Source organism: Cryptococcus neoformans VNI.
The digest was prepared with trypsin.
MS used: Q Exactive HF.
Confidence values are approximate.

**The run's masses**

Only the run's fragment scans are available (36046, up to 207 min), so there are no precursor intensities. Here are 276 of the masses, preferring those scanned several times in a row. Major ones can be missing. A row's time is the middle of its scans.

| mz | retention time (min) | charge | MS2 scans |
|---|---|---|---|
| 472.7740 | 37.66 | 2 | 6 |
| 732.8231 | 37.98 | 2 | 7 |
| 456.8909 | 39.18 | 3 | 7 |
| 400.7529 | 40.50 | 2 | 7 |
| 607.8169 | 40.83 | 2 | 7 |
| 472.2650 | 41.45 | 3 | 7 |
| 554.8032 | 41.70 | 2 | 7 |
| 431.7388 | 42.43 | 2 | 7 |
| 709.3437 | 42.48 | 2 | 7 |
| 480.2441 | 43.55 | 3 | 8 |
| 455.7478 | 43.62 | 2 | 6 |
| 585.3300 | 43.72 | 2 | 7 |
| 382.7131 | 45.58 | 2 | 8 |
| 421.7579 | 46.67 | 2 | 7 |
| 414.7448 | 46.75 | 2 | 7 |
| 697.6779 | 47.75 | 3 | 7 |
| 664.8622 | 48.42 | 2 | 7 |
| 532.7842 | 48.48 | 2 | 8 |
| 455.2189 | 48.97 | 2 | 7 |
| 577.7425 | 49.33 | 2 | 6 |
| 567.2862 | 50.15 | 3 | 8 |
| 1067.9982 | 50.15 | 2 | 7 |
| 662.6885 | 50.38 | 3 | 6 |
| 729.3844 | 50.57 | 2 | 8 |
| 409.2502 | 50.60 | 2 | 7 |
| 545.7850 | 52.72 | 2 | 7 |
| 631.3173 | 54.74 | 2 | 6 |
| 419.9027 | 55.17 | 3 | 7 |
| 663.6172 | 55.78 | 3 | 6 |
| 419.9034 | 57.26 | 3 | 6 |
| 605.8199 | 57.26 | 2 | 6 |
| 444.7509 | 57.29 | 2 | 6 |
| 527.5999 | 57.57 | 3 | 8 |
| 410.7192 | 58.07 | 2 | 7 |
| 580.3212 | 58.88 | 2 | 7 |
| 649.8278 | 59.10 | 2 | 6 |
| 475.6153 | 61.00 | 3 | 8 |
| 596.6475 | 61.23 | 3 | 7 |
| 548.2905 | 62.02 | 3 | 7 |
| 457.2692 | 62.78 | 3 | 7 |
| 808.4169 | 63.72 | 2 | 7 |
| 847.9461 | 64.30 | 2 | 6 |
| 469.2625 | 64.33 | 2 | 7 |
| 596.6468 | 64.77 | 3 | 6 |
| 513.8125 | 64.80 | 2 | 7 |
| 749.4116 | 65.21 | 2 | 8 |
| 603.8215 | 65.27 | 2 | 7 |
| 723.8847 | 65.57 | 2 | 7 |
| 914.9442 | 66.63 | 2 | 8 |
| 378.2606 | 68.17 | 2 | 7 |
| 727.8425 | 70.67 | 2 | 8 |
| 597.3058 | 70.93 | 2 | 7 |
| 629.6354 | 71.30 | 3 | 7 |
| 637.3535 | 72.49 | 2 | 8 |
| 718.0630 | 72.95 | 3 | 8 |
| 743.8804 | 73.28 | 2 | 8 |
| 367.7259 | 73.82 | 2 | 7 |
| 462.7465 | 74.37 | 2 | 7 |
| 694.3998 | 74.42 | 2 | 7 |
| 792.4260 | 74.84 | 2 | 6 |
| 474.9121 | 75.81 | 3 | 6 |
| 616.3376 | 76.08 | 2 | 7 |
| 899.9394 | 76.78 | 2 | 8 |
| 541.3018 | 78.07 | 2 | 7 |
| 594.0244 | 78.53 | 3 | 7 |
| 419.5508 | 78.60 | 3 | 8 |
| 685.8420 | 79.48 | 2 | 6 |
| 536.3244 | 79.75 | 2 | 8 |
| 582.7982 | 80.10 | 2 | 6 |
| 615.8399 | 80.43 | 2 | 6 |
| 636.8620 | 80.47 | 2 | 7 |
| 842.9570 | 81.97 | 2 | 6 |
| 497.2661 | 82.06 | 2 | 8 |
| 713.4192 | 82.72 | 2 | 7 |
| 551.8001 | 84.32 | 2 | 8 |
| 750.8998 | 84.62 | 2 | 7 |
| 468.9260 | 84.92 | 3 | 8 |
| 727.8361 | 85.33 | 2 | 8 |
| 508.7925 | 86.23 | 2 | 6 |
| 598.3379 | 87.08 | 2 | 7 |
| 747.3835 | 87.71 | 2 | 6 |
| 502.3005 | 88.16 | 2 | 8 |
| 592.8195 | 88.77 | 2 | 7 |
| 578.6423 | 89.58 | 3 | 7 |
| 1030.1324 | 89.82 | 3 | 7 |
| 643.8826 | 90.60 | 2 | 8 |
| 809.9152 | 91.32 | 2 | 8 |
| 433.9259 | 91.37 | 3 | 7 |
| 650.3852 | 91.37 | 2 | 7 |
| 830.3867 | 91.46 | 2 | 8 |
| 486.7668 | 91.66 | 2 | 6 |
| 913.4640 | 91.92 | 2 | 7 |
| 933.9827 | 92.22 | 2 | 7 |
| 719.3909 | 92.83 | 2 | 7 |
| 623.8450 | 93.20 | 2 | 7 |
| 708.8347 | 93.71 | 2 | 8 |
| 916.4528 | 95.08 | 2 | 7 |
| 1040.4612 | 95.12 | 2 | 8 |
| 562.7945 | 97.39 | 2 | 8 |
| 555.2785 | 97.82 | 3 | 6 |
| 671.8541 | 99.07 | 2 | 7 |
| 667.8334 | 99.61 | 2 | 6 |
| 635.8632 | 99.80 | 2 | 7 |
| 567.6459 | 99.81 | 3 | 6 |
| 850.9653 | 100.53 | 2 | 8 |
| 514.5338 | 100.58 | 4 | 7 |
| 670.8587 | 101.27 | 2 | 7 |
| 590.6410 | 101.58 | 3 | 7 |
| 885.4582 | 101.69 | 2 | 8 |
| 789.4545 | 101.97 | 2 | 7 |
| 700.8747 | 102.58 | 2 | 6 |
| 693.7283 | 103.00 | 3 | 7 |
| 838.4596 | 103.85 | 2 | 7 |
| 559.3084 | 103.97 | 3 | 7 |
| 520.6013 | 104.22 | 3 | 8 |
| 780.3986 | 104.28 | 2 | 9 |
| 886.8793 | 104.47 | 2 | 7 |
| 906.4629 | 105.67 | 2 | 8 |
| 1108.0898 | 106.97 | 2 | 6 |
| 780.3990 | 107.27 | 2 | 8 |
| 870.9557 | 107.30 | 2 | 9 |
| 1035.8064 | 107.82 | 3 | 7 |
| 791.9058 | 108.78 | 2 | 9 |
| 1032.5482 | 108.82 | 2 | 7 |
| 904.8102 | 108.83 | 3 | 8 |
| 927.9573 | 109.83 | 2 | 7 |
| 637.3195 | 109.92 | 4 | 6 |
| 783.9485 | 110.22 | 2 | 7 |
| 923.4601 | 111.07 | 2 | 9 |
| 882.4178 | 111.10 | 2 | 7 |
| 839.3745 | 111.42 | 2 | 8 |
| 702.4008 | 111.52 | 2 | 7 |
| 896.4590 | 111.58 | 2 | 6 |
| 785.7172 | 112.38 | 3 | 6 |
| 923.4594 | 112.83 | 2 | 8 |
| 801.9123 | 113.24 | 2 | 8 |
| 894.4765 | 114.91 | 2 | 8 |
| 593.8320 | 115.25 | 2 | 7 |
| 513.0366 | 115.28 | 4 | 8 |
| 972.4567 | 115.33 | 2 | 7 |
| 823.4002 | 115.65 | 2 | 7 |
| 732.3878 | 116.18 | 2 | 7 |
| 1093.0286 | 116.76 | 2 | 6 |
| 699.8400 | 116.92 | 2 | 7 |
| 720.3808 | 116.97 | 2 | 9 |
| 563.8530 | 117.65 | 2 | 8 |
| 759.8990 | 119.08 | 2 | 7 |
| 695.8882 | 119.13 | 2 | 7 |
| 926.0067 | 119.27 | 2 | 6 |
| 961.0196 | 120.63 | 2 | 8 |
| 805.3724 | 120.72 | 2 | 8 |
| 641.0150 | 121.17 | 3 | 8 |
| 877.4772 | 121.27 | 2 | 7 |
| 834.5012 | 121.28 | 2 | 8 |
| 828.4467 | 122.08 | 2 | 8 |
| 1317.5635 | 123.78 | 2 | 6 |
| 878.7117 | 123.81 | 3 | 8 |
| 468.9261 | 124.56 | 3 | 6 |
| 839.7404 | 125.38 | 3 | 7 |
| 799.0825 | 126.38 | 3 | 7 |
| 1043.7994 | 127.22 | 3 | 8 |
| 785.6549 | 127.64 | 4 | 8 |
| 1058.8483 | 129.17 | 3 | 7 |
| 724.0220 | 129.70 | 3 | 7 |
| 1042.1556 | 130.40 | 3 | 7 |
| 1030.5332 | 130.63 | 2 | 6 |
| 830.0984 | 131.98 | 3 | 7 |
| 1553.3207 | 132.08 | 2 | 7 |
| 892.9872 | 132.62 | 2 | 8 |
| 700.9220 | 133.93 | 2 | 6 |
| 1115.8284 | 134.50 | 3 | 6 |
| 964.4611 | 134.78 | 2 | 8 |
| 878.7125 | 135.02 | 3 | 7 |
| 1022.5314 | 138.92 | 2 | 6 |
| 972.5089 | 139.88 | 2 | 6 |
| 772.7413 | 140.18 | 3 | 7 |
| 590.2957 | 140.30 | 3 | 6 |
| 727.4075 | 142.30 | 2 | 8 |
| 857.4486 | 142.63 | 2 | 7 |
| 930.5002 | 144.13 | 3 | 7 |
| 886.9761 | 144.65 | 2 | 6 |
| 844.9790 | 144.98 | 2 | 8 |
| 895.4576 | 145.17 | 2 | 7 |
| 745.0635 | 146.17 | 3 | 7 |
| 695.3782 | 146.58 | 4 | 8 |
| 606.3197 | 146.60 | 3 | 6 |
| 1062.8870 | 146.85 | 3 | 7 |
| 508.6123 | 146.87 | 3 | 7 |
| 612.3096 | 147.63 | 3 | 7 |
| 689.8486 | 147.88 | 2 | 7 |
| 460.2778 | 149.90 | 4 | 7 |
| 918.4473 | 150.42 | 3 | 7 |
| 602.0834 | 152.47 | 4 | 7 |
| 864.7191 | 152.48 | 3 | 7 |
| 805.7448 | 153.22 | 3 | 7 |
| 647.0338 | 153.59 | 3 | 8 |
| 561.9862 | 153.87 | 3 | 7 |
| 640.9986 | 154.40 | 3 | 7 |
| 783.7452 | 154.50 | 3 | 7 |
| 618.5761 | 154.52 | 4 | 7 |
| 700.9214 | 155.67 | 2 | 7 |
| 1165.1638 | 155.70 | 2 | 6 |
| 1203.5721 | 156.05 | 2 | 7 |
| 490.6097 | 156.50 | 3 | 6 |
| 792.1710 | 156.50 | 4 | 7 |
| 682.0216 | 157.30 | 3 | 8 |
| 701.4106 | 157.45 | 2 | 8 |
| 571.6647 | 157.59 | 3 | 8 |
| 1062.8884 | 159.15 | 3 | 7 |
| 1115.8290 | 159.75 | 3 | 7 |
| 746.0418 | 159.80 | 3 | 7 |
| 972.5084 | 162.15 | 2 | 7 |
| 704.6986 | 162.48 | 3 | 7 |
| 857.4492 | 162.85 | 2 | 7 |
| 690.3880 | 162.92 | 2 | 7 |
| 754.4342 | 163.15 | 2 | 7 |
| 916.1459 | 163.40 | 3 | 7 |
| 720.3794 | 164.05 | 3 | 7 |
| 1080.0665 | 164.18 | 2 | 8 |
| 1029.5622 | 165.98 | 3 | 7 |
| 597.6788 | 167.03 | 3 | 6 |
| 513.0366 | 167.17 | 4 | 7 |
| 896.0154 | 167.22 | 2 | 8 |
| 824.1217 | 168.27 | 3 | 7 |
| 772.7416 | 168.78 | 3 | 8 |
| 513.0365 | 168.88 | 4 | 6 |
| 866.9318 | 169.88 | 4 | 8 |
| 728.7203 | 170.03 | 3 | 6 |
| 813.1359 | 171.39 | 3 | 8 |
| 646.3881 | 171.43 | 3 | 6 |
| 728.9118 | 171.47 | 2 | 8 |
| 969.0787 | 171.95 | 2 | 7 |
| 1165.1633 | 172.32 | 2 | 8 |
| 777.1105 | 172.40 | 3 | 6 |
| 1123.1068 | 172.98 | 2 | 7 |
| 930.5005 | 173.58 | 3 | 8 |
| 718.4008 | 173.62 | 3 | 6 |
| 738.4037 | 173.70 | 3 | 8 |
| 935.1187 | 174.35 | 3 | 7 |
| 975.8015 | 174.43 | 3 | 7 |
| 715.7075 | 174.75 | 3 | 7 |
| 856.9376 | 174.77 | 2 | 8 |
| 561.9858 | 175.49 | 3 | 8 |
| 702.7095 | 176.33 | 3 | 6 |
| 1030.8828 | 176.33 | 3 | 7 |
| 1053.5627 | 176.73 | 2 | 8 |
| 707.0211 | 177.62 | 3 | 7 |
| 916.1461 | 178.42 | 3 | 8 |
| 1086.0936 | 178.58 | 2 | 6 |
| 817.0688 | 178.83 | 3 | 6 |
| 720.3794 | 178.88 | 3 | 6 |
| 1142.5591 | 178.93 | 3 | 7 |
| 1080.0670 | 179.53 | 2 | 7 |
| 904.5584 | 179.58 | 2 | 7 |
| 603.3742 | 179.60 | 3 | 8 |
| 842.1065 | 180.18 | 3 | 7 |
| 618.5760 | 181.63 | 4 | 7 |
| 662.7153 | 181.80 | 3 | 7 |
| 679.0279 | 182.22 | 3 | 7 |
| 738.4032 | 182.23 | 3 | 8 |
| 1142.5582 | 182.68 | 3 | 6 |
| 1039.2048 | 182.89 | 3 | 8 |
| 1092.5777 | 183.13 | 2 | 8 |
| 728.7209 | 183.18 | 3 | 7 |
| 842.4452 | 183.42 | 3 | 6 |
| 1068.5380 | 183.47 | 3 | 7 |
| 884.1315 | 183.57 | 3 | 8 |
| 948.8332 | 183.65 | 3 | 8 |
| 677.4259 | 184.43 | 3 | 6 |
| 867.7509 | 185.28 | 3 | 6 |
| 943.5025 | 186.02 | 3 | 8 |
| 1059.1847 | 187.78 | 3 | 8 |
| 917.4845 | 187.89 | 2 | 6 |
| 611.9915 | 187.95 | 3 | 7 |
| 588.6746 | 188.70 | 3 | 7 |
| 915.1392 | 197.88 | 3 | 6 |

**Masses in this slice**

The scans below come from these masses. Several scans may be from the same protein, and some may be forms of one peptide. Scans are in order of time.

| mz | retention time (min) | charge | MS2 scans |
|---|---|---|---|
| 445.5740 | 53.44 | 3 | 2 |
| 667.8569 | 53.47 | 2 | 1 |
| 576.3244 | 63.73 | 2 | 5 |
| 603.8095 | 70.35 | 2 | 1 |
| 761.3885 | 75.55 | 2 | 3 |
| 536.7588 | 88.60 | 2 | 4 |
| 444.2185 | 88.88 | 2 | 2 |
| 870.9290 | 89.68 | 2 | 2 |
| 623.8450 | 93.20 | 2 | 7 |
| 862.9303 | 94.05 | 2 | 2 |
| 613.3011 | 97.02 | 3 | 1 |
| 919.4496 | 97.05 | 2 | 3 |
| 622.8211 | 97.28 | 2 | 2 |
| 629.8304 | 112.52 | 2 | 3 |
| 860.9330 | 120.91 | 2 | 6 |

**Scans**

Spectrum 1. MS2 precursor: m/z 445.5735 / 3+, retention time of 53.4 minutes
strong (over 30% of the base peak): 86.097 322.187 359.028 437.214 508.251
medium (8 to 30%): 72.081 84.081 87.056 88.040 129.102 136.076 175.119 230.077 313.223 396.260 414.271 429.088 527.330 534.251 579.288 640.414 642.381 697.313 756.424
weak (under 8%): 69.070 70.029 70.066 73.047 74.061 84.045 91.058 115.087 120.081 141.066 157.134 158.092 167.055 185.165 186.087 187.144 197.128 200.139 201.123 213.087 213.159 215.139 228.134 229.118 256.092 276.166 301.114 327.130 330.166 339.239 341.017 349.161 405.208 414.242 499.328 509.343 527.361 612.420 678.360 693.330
Peptide matches:
  KAITIDNAADFR [99%]
Protein: Fatty acid synthase subunit alpha, fungi type (CNAG_02100, J9VSX5)
Fragment assignments: T immonium = 74.061; K-NH3 immonium = 84.081; L/I immonium = 86.097; N immonium = 87.056; D immonium = 88.040; F immonium = 120.081; y1-NH3+ = 158.092; y1+ = 175.119; internal NA = 186.087; internal IT-CO = 187.144; internal IT-H2O = 197.128; b2+ = 200.139; internal ID-CO = 201.123; internal IT = 215.139; internal ID = 229.118; internal DN = 230.077; internal DNA = 301.114; b3+ = 313.223; y2+ = 322.187; internal TID = 330.166; b4-H2O+ = 396.260; b4+ = 414.271; y3+ = 437.214; y4+ = 508.251; b5-H2O+ = 509.343; y5+ = 579.288; b6+ = 642.381; y6+ = 693.330; b7+ = 756.424
Likely interfering peptide: RISGLIYEETR/3 at m/z 446.25, with y2+ = 276.166; y3+ = 405.208; b5+ = 527.330; y4+ = 534.251; b6+ = 640.414; y5+ = 697.313

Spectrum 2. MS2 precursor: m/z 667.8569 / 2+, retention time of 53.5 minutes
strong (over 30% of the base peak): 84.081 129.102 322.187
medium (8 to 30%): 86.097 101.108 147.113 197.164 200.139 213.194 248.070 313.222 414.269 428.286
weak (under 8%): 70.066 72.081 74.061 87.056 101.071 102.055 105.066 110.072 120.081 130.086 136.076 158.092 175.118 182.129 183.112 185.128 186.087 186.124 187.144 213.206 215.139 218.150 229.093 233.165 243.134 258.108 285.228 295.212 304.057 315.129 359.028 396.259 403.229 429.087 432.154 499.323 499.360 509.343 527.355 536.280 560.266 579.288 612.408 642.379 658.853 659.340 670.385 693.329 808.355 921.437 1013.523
The same neutral mass as scan 1, at another charge and at about the same time. The peaks in common include that scan's b2+, b3+, b4+, b6+, y1+, y2+, y5+ and y6+.
Peptide matches:
  KAITIDNAADFR [99%]
Protein: Fatty acid synthase subunit alpha, fungi type (CNAG_02100, J9VSX5)
Fragment assignments: T immonium = 74.061; K-NH3 immonium = 84.081; L/I immonium = 86.097; N immonium = 87.056; a1+ = 101.108; F immonium = 120.081; y1-NH3+ = 158.092; y1+ = 175.118; b2-H2O+ = 182.129; b2-NH3+ = 183.112; internal AI = 185.128; internal NA = 186.087; internal IT-CO = 187.144; b2+ = 200.139; internal IT = 215.139; internal AAD = 258.108; a3+ = 285.228; b3-H2O+ = 295.212; b3+ = 313.222; y2+ = 322.187; b4-H2O+ = 396.259; b4+ = 414.269; a5+ = 499.360; b5-H2O+ = 509.343; b5+ = 527.355; y5+ = 579.288; b6+ = 642.379; precursor-H2O++ = 658.853; precursor-NH3++ = 659.340; y6+ = 693.329; y7+ = 808.355; y8+ = 921.437; b10+ = 1013.523

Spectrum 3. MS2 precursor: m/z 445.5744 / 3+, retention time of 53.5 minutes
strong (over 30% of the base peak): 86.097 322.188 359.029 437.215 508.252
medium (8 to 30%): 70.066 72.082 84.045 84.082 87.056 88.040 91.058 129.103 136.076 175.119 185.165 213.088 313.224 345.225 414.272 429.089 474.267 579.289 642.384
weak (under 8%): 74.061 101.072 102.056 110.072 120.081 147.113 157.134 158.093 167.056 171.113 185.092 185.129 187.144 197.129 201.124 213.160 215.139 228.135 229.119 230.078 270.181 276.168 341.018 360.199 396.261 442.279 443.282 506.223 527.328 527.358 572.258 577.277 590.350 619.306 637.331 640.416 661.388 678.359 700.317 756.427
The same neutral mass as scan 2, at another charge and at about the same time. Recurring here: scan 2's b3+, b4+, b5+, b6+, y1+, y2+ and y5+.
Peptide matches:
  KAITIDNAADFR [99%]
Protein: Fatty acid synthase subunit alpha, fungi type (CNAG_02100, J9VSX5)
Fragment assignments: T immonium = 74.061; K-NH3 immonium = 84.082; L/I immonium = 86.097; N immonium = 87.056; D immonium = 88.040; F immonium = 120.081; internal AI-CO = 157.134; y1-NH3+ = 158.093; y1+ = 175.119; internal AI = 185.129; internal IT-CO = 187.144; internal IT-H2O = 197.129; internal ID-CO = 201.124; internal IT = 215.139; internal ID = 229.119; internal DN = 230.078; b3+ = 313.224; y2+ = 322.188; b4-H2O+ = 396.261; b4+ = 414.272; y3+ = 437.215; y4+ = 508.252; b5+ = 527.358; y5+ = 579.289; b6+ = 642.384; b7+ = 756.427

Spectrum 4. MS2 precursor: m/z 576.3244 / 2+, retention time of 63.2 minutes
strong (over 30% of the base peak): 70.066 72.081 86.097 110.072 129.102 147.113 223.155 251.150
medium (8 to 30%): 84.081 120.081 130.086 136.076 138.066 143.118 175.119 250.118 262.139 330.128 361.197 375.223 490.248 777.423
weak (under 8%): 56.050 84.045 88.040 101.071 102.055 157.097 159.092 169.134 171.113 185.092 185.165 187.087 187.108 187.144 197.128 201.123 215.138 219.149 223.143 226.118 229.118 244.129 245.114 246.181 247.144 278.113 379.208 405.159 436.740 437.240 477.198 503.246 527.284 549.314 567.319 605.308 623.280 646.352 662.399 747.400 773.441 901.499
Peptide matches:
  HLQGLIDLDK [99%]
Protein: Fatty acid synthase subunit alpha, fungi type (CNAG_02100, J9VSX5)
Fragment assignments: Q-NH3 immonium = 84.045; K-NH3 immonium = 84.081; L/I immonium = 86.097; D immonium = 88.040; Q immonium = 101.071; H immonium = 110.072; y1-H2O+ = 129.102; y1-NH3+ = 130.086; internal GL-CO = 143.118; y1+ = 147.113; internal GL = 171.113; internal ID-CO = 201.123; a2+ = 223.155; internal ID = 229.118; y2-H2O+ = 244.129; y2-NH3+ = 245.114; b2+ = 251.150; y2+ = 262.139; b3-H2O+ = 361.197; y3+ = 375.223; b3+ = 379.208; b8-NH3++ = 437.240; y4+ = 490.248; b5+ = 549.314; precursor-H2O++ = 567.319; b6+ = 662.399; y7+ = 773.441; b7+ = 777.423; y8+ = 901.499

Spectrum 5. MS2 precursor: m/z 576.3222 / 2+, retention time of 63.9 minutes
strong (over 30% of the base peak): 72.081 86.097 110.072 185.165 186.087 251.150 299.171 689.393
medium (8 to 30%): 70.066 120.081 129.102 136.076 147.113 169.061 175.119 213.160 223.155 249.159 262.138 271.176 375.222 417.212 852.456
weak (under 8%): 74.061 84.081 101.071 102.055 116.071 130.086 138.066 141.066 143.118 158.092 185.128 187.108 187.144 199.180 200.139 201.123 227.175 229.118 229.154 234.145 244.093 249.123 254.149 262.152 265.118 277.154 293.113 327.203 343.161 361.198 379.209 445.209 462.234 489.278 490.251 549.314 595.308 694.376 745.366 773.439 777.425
Same precursor as scan 4. Recurring here: that scan's b3+, b5+, b7+, y1+, y2+, y3+, y4+ and y7+.
Peptide matches:
  HLQGLIDLDK [99%]
Protein: Fatty acid synthase subunit alpha, fungi type (CNAG_02100, J9VSX5)
Fragment assignments: K-NH3 immonium = 84.081; L/I immonium = 86.097; Q immonium = 101.071; H immonium = 110.072; y1-H2O+ = 129.102; y1-NH3+ = 130.086; y1+ = 147.113; a2+ = 223.155; b2+ = 251.150; y2+ = 262.138; internal LQG = 299.171; b3-H2O+ = 361.198; y3+ = 375.222; b3+ = 379.209; y4+ = 490.251; b5+ = 549.314; y7+ = 773.439; b7+ = 777.425

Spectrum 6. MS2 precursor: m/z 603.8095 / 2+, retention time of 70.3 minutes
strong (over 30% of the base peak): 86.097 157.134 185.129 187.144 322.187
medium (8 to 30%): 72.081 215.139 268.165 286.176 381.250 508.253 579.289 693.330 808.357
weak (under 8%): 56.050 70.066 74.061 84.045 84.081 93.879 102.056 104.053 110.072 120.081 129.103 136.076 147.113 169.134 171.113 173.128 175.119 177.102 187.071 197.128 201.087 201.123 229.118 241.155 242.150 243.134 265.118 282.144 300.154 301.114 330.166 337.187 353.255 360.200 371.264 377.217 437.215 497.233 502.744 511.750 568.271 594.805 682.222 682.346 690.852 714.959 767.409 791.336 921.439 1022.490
Against scan 1, this peptide measures about 128.09 Da lighter. The peaks in common include scan 1's y1+, y2+, y3+, y4+, y5+ and y6+. Moved by the same mass: scan 1's b3+ to 185.129 (b2+ here), b4+ to 286.176 (b3+ here).
Peptide matches:
  AITIDNAADFR [99%]
Protein: Fatty acid synthase subunit alpha, fungi type (CNAG_02100, J9VSX5)
Fragment assignments: T immonium = 74.061; L/I immonium = 86.097; F immonium = 120.081; a2+ = 157.134; y1+ = 175.119; b2+ = 185.129; internal AD = 187.071; internal IT-CO = 187.144; internal IT-H2O = 197.128; internal ID-CO = 201.123; internal IT = 215.139; internal ID = 229.118; b3-H2O+ = 268.165; b3+ = 286.176; internal DNA = 301.114; y2+ = 322.187; internal TID = 330.166; b4-H2O+ = 381.250; y3+ = 437.215; y9-H2O++ = 502.744; y4+ = 508.253; y9++ = 511.750; y5+ = 579.289; precursor-H2O++ = 594.805; b7-NH3+ = 682.346; y6+ = 693.330; y7-NH3+ = 791.336; y7+ = 808.357; y8+ = 921.439; y9+ = 1022.490

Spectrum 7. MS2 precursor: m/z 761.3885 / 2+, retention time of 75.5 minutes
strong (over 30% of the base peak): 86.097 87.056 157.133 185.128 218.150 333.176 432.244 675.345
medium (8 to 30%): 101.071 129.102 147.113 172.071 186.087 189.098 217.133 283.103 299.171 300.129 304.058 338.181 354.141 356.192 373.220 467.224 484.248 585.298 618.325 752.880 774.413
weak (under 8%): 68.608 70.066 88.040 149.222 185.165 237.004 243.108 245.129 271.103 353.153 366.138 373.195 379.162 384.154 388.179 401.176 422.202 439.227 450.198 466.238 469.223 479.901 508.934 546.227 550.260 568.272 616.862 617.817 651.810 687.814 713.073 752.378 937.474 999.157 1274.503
Peptide matches:
  LANGQTYVGWVDAK [99%]
Protein: Fatty acid synthase subunit alpha, fungi type (CNAG_02100, J9VSX5)
Fragment assignments: L/I immonium = 86.097; N immonium = 87.056; D immonium = 88.040; Q immonium = 101.071; y1-H2O+ = 129.102; y1+ = 147.113; a2+ = 157.133; internal NG = 172.071; b2+ = 185.128; internal AN = 186.087; y2+ = 218.150; internal ANG = 243.108; b3+ = 299.171; internal NGQ = 300.129; y3+ = 333.176; b4-H2O+ = 338.181; b4+ = 356.192; internal NGQT = 401.176; y4+ = 432.244; internal GQTY = 450.198; b5-H2O+ = 466.238; b5-NH3+ = 467.224; b5+ = 484.248; b6-NH3+ = 568.272; b6+ = 585.298; y5+ = 618.325; y6+ = 675.345; precursor-H2O++ = 752.378; precursor-NH3++ = 752.880; y7+ = 774.413; y8+ = 937.474

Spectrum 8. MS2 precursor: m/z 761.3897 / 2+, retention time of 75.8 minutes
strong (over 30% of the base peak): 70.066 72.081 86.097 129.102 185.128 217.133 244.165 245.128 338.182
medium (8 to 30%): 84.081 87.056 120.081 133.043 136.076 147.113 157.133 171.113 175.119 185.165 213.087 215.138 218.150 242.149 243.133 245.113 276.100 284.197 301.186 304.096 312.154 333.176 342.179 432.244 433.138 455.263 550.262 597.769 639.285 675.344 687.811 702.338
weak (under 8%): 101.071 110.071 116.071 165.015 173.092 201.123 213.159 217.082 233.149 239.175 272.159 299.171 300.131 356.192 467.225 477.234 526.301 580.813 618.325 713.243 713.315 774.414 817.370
Same precursor as scan 7 and at about the same time. Shared peaks include scan 7's b4+, y1+, y2+, y3+, y4+, y5+, y6+ and y7+.
Peptide matches:
  LANGQTYVGWVDAK [99%]
Protein: Fatty acid synthase subunit alpha, fungi type (CNAG_02100, J9VSX5)
Fragment assignments: V immonium = 72.081; K-NH3 immonium = 84.081; L/I immonium = 86.097; N immonium = 87.056; Q immonium = 101.071; y1-H2O+ = 129.102; Y immonium = 136.076; y1+ = 147.113; a2+ = 157.133; b2+ = 185.128; y2-NH3+ = 201.123; y2+ = 218.150; b3+ = 299.171; internal NGQ = 300.131; y3+ = 333.176; b4-H2O+ = 338.182; b4+ = 356.192; y4+ = 432.244; b5-NH3+ = 467.225; y5+ = 618.325; y6+ = 675.344; y7+ = 774.414

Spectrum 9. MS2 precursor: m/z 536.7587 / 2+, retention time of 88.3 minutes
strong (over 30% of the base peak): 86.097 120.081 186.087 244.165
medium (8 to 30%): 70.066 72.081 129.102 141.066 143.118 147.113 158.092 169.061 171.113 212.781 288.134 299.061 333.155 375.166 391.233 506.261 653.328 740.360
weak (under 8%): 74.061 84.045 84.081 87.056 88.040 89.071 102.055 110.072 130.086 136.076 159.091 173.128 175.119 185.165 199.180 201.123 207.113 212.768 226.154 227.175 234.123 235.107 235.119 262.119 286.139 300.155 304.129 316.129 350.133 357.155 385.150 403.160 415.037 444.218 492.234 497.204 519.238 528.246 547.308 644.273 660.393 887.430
Peptide matches:
  ANFSFDFPK [99%]
Protein: Fatty acid synthase subunit alpha, fungi type (CNAG_02100, J9VSX5)
Fragment assignments: P immonium = 70.066; K-NH3 immonium = 84.081; N immonium = 87.056; D immonium = 88.040; F immonium = 120.081; y1-H2O+ = 129.102; y1-NH3+ = 130.086; y1+ = 147.113; a2+ = 158.092; b2-NH3+ = 169.061; b2+ = 186.087; internal FS-CO = 207.113; y2-H2O+ = 226.154; internal NF-CO = 234.123; internal FS = 235.107; y2+ = 244.165; internal NF = 262.119; b3-NH3+ = 316.129; b3+ = 333.155; internal SFD = 350.133; y3+ = 391.233; b4-NH3+ = 403.160; y7++ = 444.218; y8-H2O++ = 492.234; internal FSFD = 497.204; y4+ = 506.261; precursor-NH3++ = 528.246; y5+ = 653.328; y6+ = 740.360; y7+ = 887.430

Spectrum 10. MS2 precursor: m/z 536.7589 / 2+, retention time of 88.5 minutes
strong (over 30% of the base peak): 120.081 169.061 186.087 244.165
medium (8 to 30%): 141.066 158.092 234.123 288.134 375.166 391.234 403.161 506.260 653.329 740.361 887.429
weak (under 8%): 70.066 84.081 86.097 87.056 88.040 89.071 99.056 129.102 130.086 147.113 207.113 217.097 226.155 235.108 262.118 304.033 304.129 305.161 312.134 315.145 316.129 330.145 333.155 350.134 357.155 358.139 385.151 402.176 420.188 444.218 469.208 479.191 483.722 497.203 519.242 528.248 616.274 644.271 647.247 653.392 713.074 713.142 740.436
The same precursor as scan 9 and at about the same time. The peaks in common include that scan's y1+, y2+, y3+, y4+, y5+, y6+, y7+ and y7++.
Peptide matches:
  ANFSFDFPK [99%]
Protein: Fatty acid synthase subunit alpha, fungi type (CNAG_02100, J9VSX5)
Fragment assignments: P immonium = 70.066; K-NH3 immonium = 84.081; N immonium = 87.056; D immonium = 88.040; F immonium = 120.081; y1-H2O+ = 129.102; y1-NH3+ = 130.086; y1+ = 147.113; a2+ = 158.092; b2-NH3+ = 169.061; b2+ = 186.087; internal FS-CO = 207.113; internal FS-H2O = 217.097; y2-H2O+ = 226.155; internal NF-CO = 234.123; internal FS = 235.108; y2+ = 244.165; internal NF = 262.118; a3+ = 305.161; b3-H2O+ = 315.145; b3-NH3+ = 316.129; b3+ = 333.155; internal SFD = 350.134; y3+ = 391.234; b4-H2O+ = 402.176; b4-NH3+ = 403.161; b4+ = 420.188; y7++ = 444.218; internal FSFD = 497.203; y4+ = 506.260; precursor-NH3++ = 528.248; y5+ = 653.329; y6+ = 740.361; y7+ = 887.429

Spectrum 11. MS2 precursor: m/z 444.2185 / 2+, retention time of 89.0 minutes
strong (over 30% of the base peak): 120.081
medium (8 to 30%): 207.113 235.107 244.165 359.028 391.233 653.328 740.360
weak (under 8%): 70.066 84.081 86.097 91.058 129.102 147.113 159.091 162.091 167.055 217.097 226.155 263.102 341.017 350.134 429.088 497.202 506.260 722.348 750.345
Against scan 9, the neutral mass is about 185.08 Da lighter. Shared peaks include that scan's y1+, y2+, y3+, y4+, y5+ and y6+.
Peptide matches:
  FSFDFPK [99%]
Protein: Fatty acid synthase subunit alpha, fungi type (CNAG_02100, J9VSX5)
Fragment assignments: P immonium = 70.066; K-NH3 immonium = 84.081; F immonium = 120.081; y1-H2O+ = 129.102; y1+ = 147.113; a2+ = 207.113; b2-H2O+ = 217.097; y2-H2O+ = 226.155; b2+ = 235.107; y2+ = 244.165; internal FD = 263.102; internal SFD = 350.134; y3+ = 391.233; b4+ = 497.202; y4+ = 506.260; y5+ = 653.328; y6-H2O+ = 722.348; y6+ = 740.360

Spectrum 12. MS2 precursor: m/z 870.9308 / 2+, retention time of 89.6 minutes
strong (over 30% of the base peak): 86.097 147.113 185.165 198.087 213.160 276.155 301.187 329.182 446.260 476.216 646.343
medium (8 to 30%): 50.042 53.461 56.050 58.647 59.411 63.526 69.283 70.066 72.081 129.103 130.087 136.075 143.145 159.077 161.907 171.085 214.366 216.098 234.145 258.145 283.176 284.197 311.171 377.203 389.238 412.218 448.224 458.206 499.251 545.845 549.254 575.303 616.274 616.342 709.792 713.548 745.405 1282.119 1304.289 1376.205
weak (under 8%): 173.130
Peptide matches:
  GTGLM(ox)SATNFVAEGLEK [99%]
Protein: Fatty acid synthase subunit alpha, fungi type (CNAG_02100, J9VSX5)
Fragment assignments: V immonium = 72.081; L/I immonium = 86.097; y1-H2O+ = 129.103; y1-NH3+ = 130.087; y1+ = 147.113; b2+ = 159.077; b3-H2O+ = 198.087; b3+ = 216.098; y2-H2O+ = 258.145; y2+ = 276.155; a4+ = 301.187; b4-H2O+ = 311.171; b4+ = 329.182; y3+ = 389.238; b5-CH4SO+ = 412.218; y4+ = 446.260; a5+ = 448.224; b5-H2O+ = 458.206; b5+ = 476.216; b6-CH4SO+ = 499.251; y5+ = 575.303; b7-H2O+ = 616.274; y6+ = 646.343; y7+ = 745.405

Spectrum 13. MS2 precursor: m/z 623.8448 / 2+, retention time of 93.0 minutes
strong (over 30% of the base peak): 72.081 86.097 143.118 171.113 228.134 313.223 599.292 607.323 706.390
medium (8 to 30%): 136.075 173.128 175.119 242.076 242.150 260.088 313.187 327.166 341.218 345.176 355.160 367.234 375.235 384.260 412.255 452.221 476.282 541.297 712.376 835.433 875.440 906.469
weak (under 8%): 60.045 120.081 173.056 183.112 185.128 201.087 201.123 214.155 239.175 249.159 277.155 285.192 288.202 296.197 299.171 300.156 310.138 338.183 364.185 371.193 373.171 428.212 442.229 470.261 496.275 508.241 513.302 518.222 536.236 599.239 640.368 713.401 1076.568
Peptide matches:
  VAGLAEVMTSIR [99%]
Protein: Fatty acid synthase subunit alpha, fungi type (CNAG_02100, J9VSX5)
Fragment assignments: S immonium = 60.045; V immonium = 72.081; L/I immonium = 86.097; a2+ = 143.118; b2+ = 171.113; internal SI-CO = 173.128; y1+ = 175.119; internal SI-H2O = 183.112; internal LA = 185.128; internal AE = 201.087; internal SI = 201.123; b3+ = 228.134; internal AGL = 242.150; y2+ = 288.202; internal AEV = 300.156; internal AGLA = 313.187; a4+ = 313.223; b4+ = 341.218; internal GLAE = 371.193; y3+ = 375.235; a5+ = 384.260; b5+ = 412.255; y4+ = 476.282; a6+ = 513.302; b6+ = 541.297; y5+ = 607.323; b7+ = 640.368; y6+ = 706.390; y7+ = 835.433; y8+ = 906.469; y10+ = 1076.568

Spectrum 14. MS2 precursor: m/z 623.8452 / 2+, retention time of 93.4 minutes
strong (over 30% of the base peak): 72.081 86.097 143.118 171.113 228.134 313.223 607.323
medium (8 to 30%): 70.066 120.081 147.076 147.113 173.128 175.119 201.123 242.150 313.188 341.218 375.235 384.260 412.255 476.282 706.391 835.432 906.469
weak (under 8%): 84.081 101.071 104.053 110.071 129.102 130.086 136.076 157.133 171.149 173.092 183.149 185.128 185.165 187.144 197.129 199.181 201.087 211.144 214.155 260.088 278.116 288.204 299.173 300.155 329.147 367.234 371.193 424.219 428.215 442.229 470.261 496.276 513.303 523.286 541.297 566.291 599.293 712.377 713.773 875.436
The same precursor as scan 13 and at about the same time. Shared peaks include that scan's y1+, y2+, y3+, y4+, y5+, y6+, y7+ and y8+.
Peptide matches:
  VAGLAEVMTSIR [99%]
Protein: Fatty acid synthase subunit alpha, fungi type (CNAG_02100, J9VSX5)
Fragment assignments: V immonium = 72.081; L/I immonium = 86.097; M immonium = 104.053; a2+ = 143.118; internal LA-CO = 157.133; b2+ = 171.113; internal AE-CO = 173.092; internal SI-CO = 173.128; y1+ = 175.119; internal LA = 185.128; internal AE = 201.087; internal SI = 201.123; b3+ = 228.134; internal AGL = 242.150; y2+ = 288.204; internal AEV = 300.155; internal AGLA = 313.188; a4+ = 313.223; b4+ = 341.218; internal GLAE = 371.193; y3+ = 375.235; a5+ = 384.260; b5+ = 412.255; y4+ = 476.282; a6+ = 513.303; b6-H2O+ = 523.286; b6+ = 541.297; y5+ = 607.323; y6+ = 706.391; y7+ = 835.432; y8+ = 906.469

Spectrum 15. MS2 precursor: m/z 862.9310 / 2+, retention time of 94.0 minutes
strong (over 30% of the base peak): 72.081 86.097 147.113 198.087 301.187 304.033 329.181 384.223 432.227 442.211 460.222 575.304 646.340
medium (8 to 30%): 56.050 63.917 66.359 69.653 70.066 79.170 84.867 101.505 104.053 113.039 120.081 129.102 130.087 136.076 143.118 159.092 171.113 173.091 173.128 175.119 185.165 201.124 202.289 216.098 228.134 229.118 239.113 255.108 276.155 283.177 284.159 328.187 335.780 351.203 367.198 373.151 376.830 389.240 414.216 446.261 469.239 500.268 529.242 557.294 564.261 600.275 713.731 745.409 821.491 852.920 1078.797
Relative to scan 12, the neutral mass is about 16.00 Da lighter. Recurring here: that scan's b4+, y1+, y2+, y3+, y4+, y5+, y6+ and y7+. Moved by the same mass: that scan's b5+ to 460.222.
Peptide matches:
  GTGLMSATNFVAEGLEK [99%]
Protein: Fatty acid synthase subunit alpha, fungi type (CNAG_02100, J9VSX5)
Fragment assignments: V immonium = 72.081; L/I immonium = 86.097; M immonium = 104.053; F immonium = 120.081; y1-H2O+ = 129.102; y1-NH3+ = 130.087; internal GL-CO = 143.118; y1+ = 147.113; internal GL = 171.113; internal AT = 173.091; b3-H2O+ = 198.087; b3+ = 216.098; y2+ = 276.155; a4+ = 301.187; b4+ = 329.181; y3+ = 389.240; a5+ = 432.227; b5-H2O+ = 442.211; y4+ = 446.261; b5+ = 460.222; b6-H2O+ = 529.242; y5-H2O+ = 557.294; y5+ = 575.304; b7-H2O+ = 600.275; y6+ = 646.340; y7+ = 745.409

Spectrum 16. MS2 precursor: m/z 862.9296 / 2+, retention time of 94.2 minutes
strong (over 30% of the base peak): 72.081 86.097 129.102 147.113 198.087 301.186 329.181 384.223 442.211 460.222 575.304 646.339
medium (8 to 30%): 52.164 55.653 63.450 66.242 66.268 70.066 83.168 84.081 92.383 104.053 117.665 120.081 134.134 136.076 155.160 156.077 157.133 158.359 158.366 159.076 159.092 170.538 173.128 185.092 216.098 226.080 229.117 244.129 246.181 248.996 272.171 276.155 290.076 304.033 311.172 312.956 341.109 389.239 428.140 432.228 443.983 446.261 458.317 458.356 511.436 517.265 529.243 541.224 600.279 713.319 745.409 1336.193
Same precursor as scan 15 and at about the same time. Shared peaks include scan 15's b5+, y1+, y2+, y3+, y4+, y5+, y6+ and y7+.
Peptide matches:
  GTGLMSATNFVAEGLEK [99%]
Protein: Fatty acid synthase subunit alpha, fungi type (CNAG_02100, J9VSX5)
Fragment assignments: V immonium = 72.081; K-NH3 immonium = 84.081; L/I immonium = 86.097; M immonium = 104.053; F immonium = 120.081; y1-H2O+ = 129.102; y1+ = 147.113; b2+ = 159.076; b3-H2O+ = 198.087; b3+ = 216.098; y2+ = 276.155; a4+ = 301.186; b4-H2O+ = 311.172; b4+ = 329.181; y3+ = 389.239; a5+ = 432.228; b5-H2O+ = 442.211; y4+ = 446.261; b5+ = 460.222; b6-H2O+ = 529.243; y5+ = 575.304; b7-H2O+ = 600.279; y6+ = 646.339; y7+ = 745.409

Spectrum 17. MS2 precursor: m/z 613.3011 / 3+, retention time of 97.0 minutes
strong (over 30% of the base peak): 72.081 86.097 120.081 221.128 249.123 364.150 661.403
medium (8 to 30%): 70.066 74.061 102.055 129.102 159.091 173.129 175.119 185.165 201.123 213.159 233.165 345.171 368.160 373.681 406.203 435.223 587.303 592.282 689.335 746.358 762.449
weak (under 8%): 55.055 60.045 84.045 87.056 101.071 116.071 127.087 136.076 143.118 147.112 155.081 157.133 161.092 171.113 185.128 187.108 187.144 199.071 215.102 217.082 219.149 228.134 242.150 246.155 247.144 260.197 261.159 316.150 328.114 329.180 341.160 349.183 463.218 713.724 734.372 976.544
Peptide matches:
  VIVC(cam)TGFSEVGPWGSSR [90%]
Protein: Fatty acid synthase subunit alpha, fungi type (CNAG_02100, J9VSX5)
Fragment assignments: S immonium = 60.045; P immonium = 70.066; V immonium = 72.081; T immonium = 74.061; E-H2O immonium = 84.045; L/I immonium = 86.097; E immonium = 102.055; F immonium = 120.081; internal GP-CO = 127.087; internal GP = 155.081; W immonium = 159.091; y1+ = 175.119; a2+ = 185.165; internal SE-H2O = 199.071; b2+ = 213.159; internal SE = 217.082; internal SEV = 316.150; internal GPW = 341.160; y6++ = 345.171; y3+ = 349.183; internal FSE = 364.150; y7++ = 373.681; y4+ = 406.203; internal FSEV = 463.218; y5+ = 592.282; y6+ = 689.335; y7+ = 746.358

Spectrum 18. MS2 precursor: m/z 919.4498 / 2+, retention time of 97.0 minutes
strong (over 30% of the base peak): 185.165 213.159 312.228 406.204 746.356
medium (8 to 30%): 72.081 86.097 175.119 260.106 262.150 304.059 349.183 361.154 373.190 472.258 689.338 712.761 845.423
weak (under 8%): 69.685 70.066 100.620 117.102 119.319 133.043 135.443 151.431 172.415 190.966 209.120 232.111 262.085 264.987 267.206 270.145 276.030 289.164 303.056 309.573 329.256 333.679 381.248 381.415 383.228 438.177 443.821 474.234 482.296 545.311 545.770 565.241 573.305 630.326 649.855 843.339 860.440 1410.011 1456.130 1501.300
The same neutral mass as scan 17, at another charge and at about the same time. Shared peaks include that scan's b2+, y1+, y3+, y4+, y6+ and y7+.
Peptide matches:
  VIVC(cam)TGFSEVGPWGSSR [99%]
Protein: Fatty acid synthase subunit alpha, fungi type (CNAG_02100, J9VSX5)
Fragment assignments: P immonium = 70.066; V immonium = 72.081; L/I immonium = 86.097; C(cam) immonium = 133.043; y1+ = 175.119; a2+ = 185.165; b2+ = 213.159; internal VC(cam)-CO = 232.111; internal VC(cam) = 260.106; internal C(cam)T = 262.085; y2+ = 262.150; b3+ = 312.228; y3+ = 349.183; internal VC(cam)T = 361.154; internal IVC(cam) = 373.190; y4+ = 406.204; b4+ = 472.258; internal IVC(cam)T = 474.234; a5+ = 545.311; b5+ = 573.305; b6+ = 630.326; y6+ = 689.338; y7+ = 746.356; y8+ = 845.423

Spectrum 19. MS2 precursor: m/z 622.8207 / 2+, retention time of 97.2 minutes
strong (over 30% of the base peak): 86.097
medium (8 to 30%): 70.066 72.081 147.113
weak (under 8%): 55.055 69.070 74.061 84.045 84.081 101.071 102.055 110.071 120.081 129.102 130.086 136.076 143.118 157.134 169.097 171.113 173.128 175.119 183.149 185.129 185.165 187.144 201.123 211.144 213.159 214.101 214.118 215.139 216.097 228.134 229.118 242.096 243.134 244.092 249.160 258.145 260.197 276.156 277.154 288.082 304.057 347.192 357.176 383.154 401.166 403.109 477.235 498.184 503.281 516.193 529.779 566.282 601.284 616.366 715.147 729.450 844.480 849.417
Peptide matches:
  IDGDDILNELK [99%]
Protein: Fatty acid synthase subunit alpha, fungi type (CNAG_02100, J9VSX5)
Fragment assignments: E-H2O immonium = 84.045; K-NH3 immonium = 84.081; L/I immonium = 86.097; E immonium = 102.055; y1-H2O+ = 129.102; y1-NH3+ = 130.086; y1+ = 147.113; a2+ = 201.123; internal EL-CO = 215.139; internal NE-CO = 216.097; internal LN = 228.134; b2+ = 229.118; internal EL = 243.134; internal NE = 244.092; a3+ = 258.145; y2+ = 260.197; internal DGD = 288.082; internal LNE = 357.176; b4-H2O+ = 383.154; b4+ = 401.166; internal DGDD = 403.109; b5-H2O+ = 498.184; y4+ = 503.281; b5+ = 516.193; y10++ = 566.282; y5+ = 616.366; y6+ = 729.450; y7+ = 844.480

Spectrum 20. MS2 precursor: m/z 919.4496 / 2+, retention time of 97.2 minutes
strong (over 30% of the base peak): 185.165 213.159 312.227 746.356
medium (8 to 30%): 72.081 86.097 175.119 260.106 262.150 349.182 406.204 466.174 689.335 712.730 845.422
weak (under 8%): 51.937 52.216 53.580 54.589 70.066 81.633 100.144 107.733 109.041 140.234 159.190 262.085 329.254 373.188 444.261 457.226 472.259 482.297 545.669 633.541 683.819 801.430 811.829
Same precursor as scan 18 and at about the same time. Recurring here: scan 18's b4+, y1+, y2+, y3+, y4+, y6+, y7+ and y8+.
Peptide matches:
  VIVC(cam)TGFSEVGPWGSSR [99%]
Protein: Fatty acid synthase subunit alpha, fungi type (CNAG_02100, J9VSX5)
Fragment assignments: P immonium = 70.066; V immonium = 72.081; L/I immonium = 86.097; y1+ = 175.119; a2+ = 185.165; b2+ = 213.159; internal VC(cam) = 260.106; internal C(cam)T = 262.085; y2+ = 262.150; b3+ = 312.227; y3+ = 349.182; internal IVC(cam) = 373.188; y4+ = 406.204; a4+ = 444.261; internal C(cam)TGF = 466.174; b4+ = 472.259; y13++ = 683.819; y6+ = 689.335; y7+ = 746.356; y8+ = 845.422

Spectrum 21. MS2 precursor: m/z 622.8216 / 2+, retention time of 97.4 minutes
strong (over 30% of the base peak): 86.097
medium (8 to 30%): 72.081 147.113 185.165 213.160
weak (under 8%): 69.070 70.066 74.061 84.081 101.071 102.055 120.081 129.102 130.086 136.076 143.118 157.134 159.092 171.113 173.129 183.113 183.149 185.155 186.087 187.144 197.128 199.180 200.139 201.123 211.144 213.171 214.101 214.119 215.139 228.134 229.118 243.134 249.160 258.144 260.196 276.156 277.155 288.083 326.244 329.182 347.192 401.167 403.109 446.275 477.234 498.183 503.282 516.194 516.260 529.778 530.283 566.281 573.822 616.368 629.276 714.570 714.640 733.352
The same precursor as scan 19 and at about the same time. Recurring here: that scan's b2+, b4+, b5+, y1+, y2+, y4+, y5+ and y10++.
Peptide matches:
  IDGDDILNELK [99%]
Protein: Fatty acid synthase subunit alpha, fungi type (CNAG_02100, J9VSX5)
Fragment assignments: K-NH3 immonium = 84.081; L/I immonium = 86.097; E immonium = 102.055; y1-H2O+ = 129.102; y1-NH3+ = 130.086; y1+ = 147.113; internal LN-CO = 200.139; a2+ = 201.123; internal EL-CO = 215.139; internal LN = 228.134; b2+ = 229.118; internal EL = 243.134; a3+ = 258.144; y2+ = 260.196; internal DGD = 288.083; b4+ = 401.167; internal DGDD = 403.109; b5-H2O+ = 498.183; y4+ = 503.282; b5+ = 516.194; y10++ = 566.281; y5+ = 616.368; b6+ = 629.276

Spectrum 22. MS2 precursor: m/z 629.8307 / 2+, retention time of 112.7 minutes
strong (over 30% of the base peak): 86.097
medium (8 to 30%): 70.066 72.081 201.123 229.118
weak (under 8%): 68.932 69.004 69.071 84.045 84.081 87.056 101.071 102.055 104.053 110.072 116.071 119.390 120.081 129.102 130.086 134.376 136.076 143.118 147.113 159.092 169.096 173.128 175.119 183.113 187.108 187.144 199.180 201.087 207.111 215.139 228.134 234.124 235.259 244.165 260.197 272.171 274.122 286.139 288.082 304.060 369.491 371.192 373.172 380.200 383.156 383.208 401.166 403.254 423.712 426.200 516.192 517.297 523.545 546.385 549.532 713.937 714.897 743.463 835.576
Relative to scan 21, the neutral mass is about 14.02 Da heavier. Recurring here: that scan's b2+, b4+, b5+, y1+ and y2+. Moved by the same mass: scan 21's y4+ to 517.297.
Peptide matches:
  IDGDDILNE(me)LK [90%]
Protein: Fatty acid synthase subunit alpha, fungi type (CNAG_02100, J9VSX5)
Fragment assignments: K-NH3 immonium = 84.081; L/I immonium = 86.097; N immonium = 87.056; y1-H2O+ = 129.102; y1-NH3+ = 130.086; y1+ = 147.113; a2+ = 201.123; internal LN = 228.134; b2+ = 229.118; y2+ = 260.197; b3+ = 286.139; internal DGD = 288.082; internal LNE(me) = 371.192; a4+ = 373.172; b4-H2O+ = 383.156; b4+ = 401.166; y3+ = 403.254; b5+ = 516.192; y4+ = 517.297; y6+ = 743.463

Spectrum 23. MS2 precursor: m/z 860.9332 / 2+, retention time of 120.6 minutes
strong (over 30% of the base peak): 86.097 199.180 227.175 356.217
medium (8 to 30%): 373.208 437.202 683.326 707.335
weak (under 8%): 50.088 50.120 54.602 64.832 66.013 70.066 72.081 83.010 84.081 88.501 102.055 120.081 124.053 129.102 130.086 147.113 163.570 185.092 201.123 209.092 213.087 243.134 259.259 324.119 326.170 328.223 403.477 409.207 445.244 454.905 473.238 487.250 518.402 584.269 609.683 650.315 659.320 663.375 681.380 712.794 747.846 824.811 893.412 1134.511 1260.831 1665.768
Peptide matches:
  LIEPDLFWGYNPEK [99%]
Protein: Fatty acid synthase subunit alpha, fungi type (CNAG_02100, J9VSX5)
Fragment assignments: P immonium = 70.066; K-NH3 immonium = 84.081; L/I immonium = 86.097; E immonium = 102.055; F immonium = 120.081; y1-H2O+ = 129.102; y1-NH3+ = 130.086; y1+ = 147.113; internal PD-CO = 185.092; a2+ = 199.180; internal PD = 213.087; b2+ = 227.175; internal IE = 243.134; internal PDL = 326.170; a3+ = 328.223; b3+ = 356.217; y3+ = 373.208; internal PDLF = 473.238; y4+ = 487.250; y5+ = 650.315; internal PDLFW = 659.320; b6-H2O+ = 663.375; b6+ = 681.380; y11++ = 683.326; y6+ = 707.335; y12++ = 747.846; y7+ = 893.412

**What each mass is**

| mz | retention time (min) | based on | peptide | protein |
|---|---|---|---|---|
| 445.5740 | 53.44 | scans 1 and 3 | KAITIDNAADFR | Fatty acid synthase subunit alpha, fungi type (J9VSX5) |
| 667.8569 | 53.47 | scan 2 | KAITIDNAADFR | Fatty acid synthase subunit alpha, fungi type (J9VSX5) |
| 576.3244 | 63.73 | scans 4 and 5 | HLQGLIDLDK | Fatty acid synthase subunit alpha, fungi type (J9VSX5) |
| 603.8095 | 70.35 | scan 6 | AITIDNAADFR | Fatty acid synthase subunit alpha, fungi type (J9VSX5) |
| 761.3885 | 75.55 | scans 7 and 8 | LANGQTYVGWVDAK | Fatty acid synthase subunit alpha, fungi type (J9VSX5) |
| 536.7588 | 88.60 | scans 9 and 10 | ANFSFDFPK | Fatty acid synthase subunit alpha, fungi type (J9VSX5) |
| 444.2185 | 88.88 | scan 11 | FSFDFPK | Fatty acid synthase subunit alpha, fungi type (J9VSX5) |
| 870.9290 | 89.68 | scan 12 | GTGLM(ox)SATNFVAEGLEK | Fatty acid synthase subunit alpha, fungi type (J9VSX5) |
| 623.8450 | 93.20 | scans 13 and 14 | VAGLAEVMTSIR | Fatty acid synthase subunit alpha, fungi type (J9VSX5) |
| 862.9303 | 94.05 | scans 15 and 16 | GTGLMSATNFVAEGLEK | Fatty acid synthase subunit alpha, fungi type (J9VSX5) |
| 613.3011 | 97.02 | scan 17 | VIVC(cam)TGFSEVGPWGSSR | Fatty acid synthase subunit alpha, fungi type (J9VSX5) |
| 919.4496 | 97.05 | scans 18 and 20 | VIVC(cam)TGFSEVGPWGSSR | Fatty acid synthase subunit alpha, fungi type (J9VSX5) |
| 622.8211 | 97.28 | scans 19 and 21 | IDGDDILNELK | Fatty acid synthase subunit alpha, fungi type (J9VSX5) |
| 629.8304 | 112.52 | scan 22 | IDGDDILNE(me)LK | Fatty acid synthase subunit alpha, fungi type (J9VSX5) |
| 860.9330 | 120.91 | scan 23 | LIEPDLFWGYNPEK | Fatty acid synthase subunit alpha, fungi type (J9VSX5) |

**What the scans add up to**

- Scans 1, 2, 3, 4, 5, 6, 7, 8, 9, 10, 11, 12, 13, 14, 15, 16, 17, 18, 19, 20, 21, 22 and 23: 11 peptides of Fatty acid synthase subunit alpha, fungi type (CNAG_02100, J9VSX5). These scans cover residues 444-460, 503-514, 525-536, 556-602, 635-648 and 674-687 of its 1438 residues.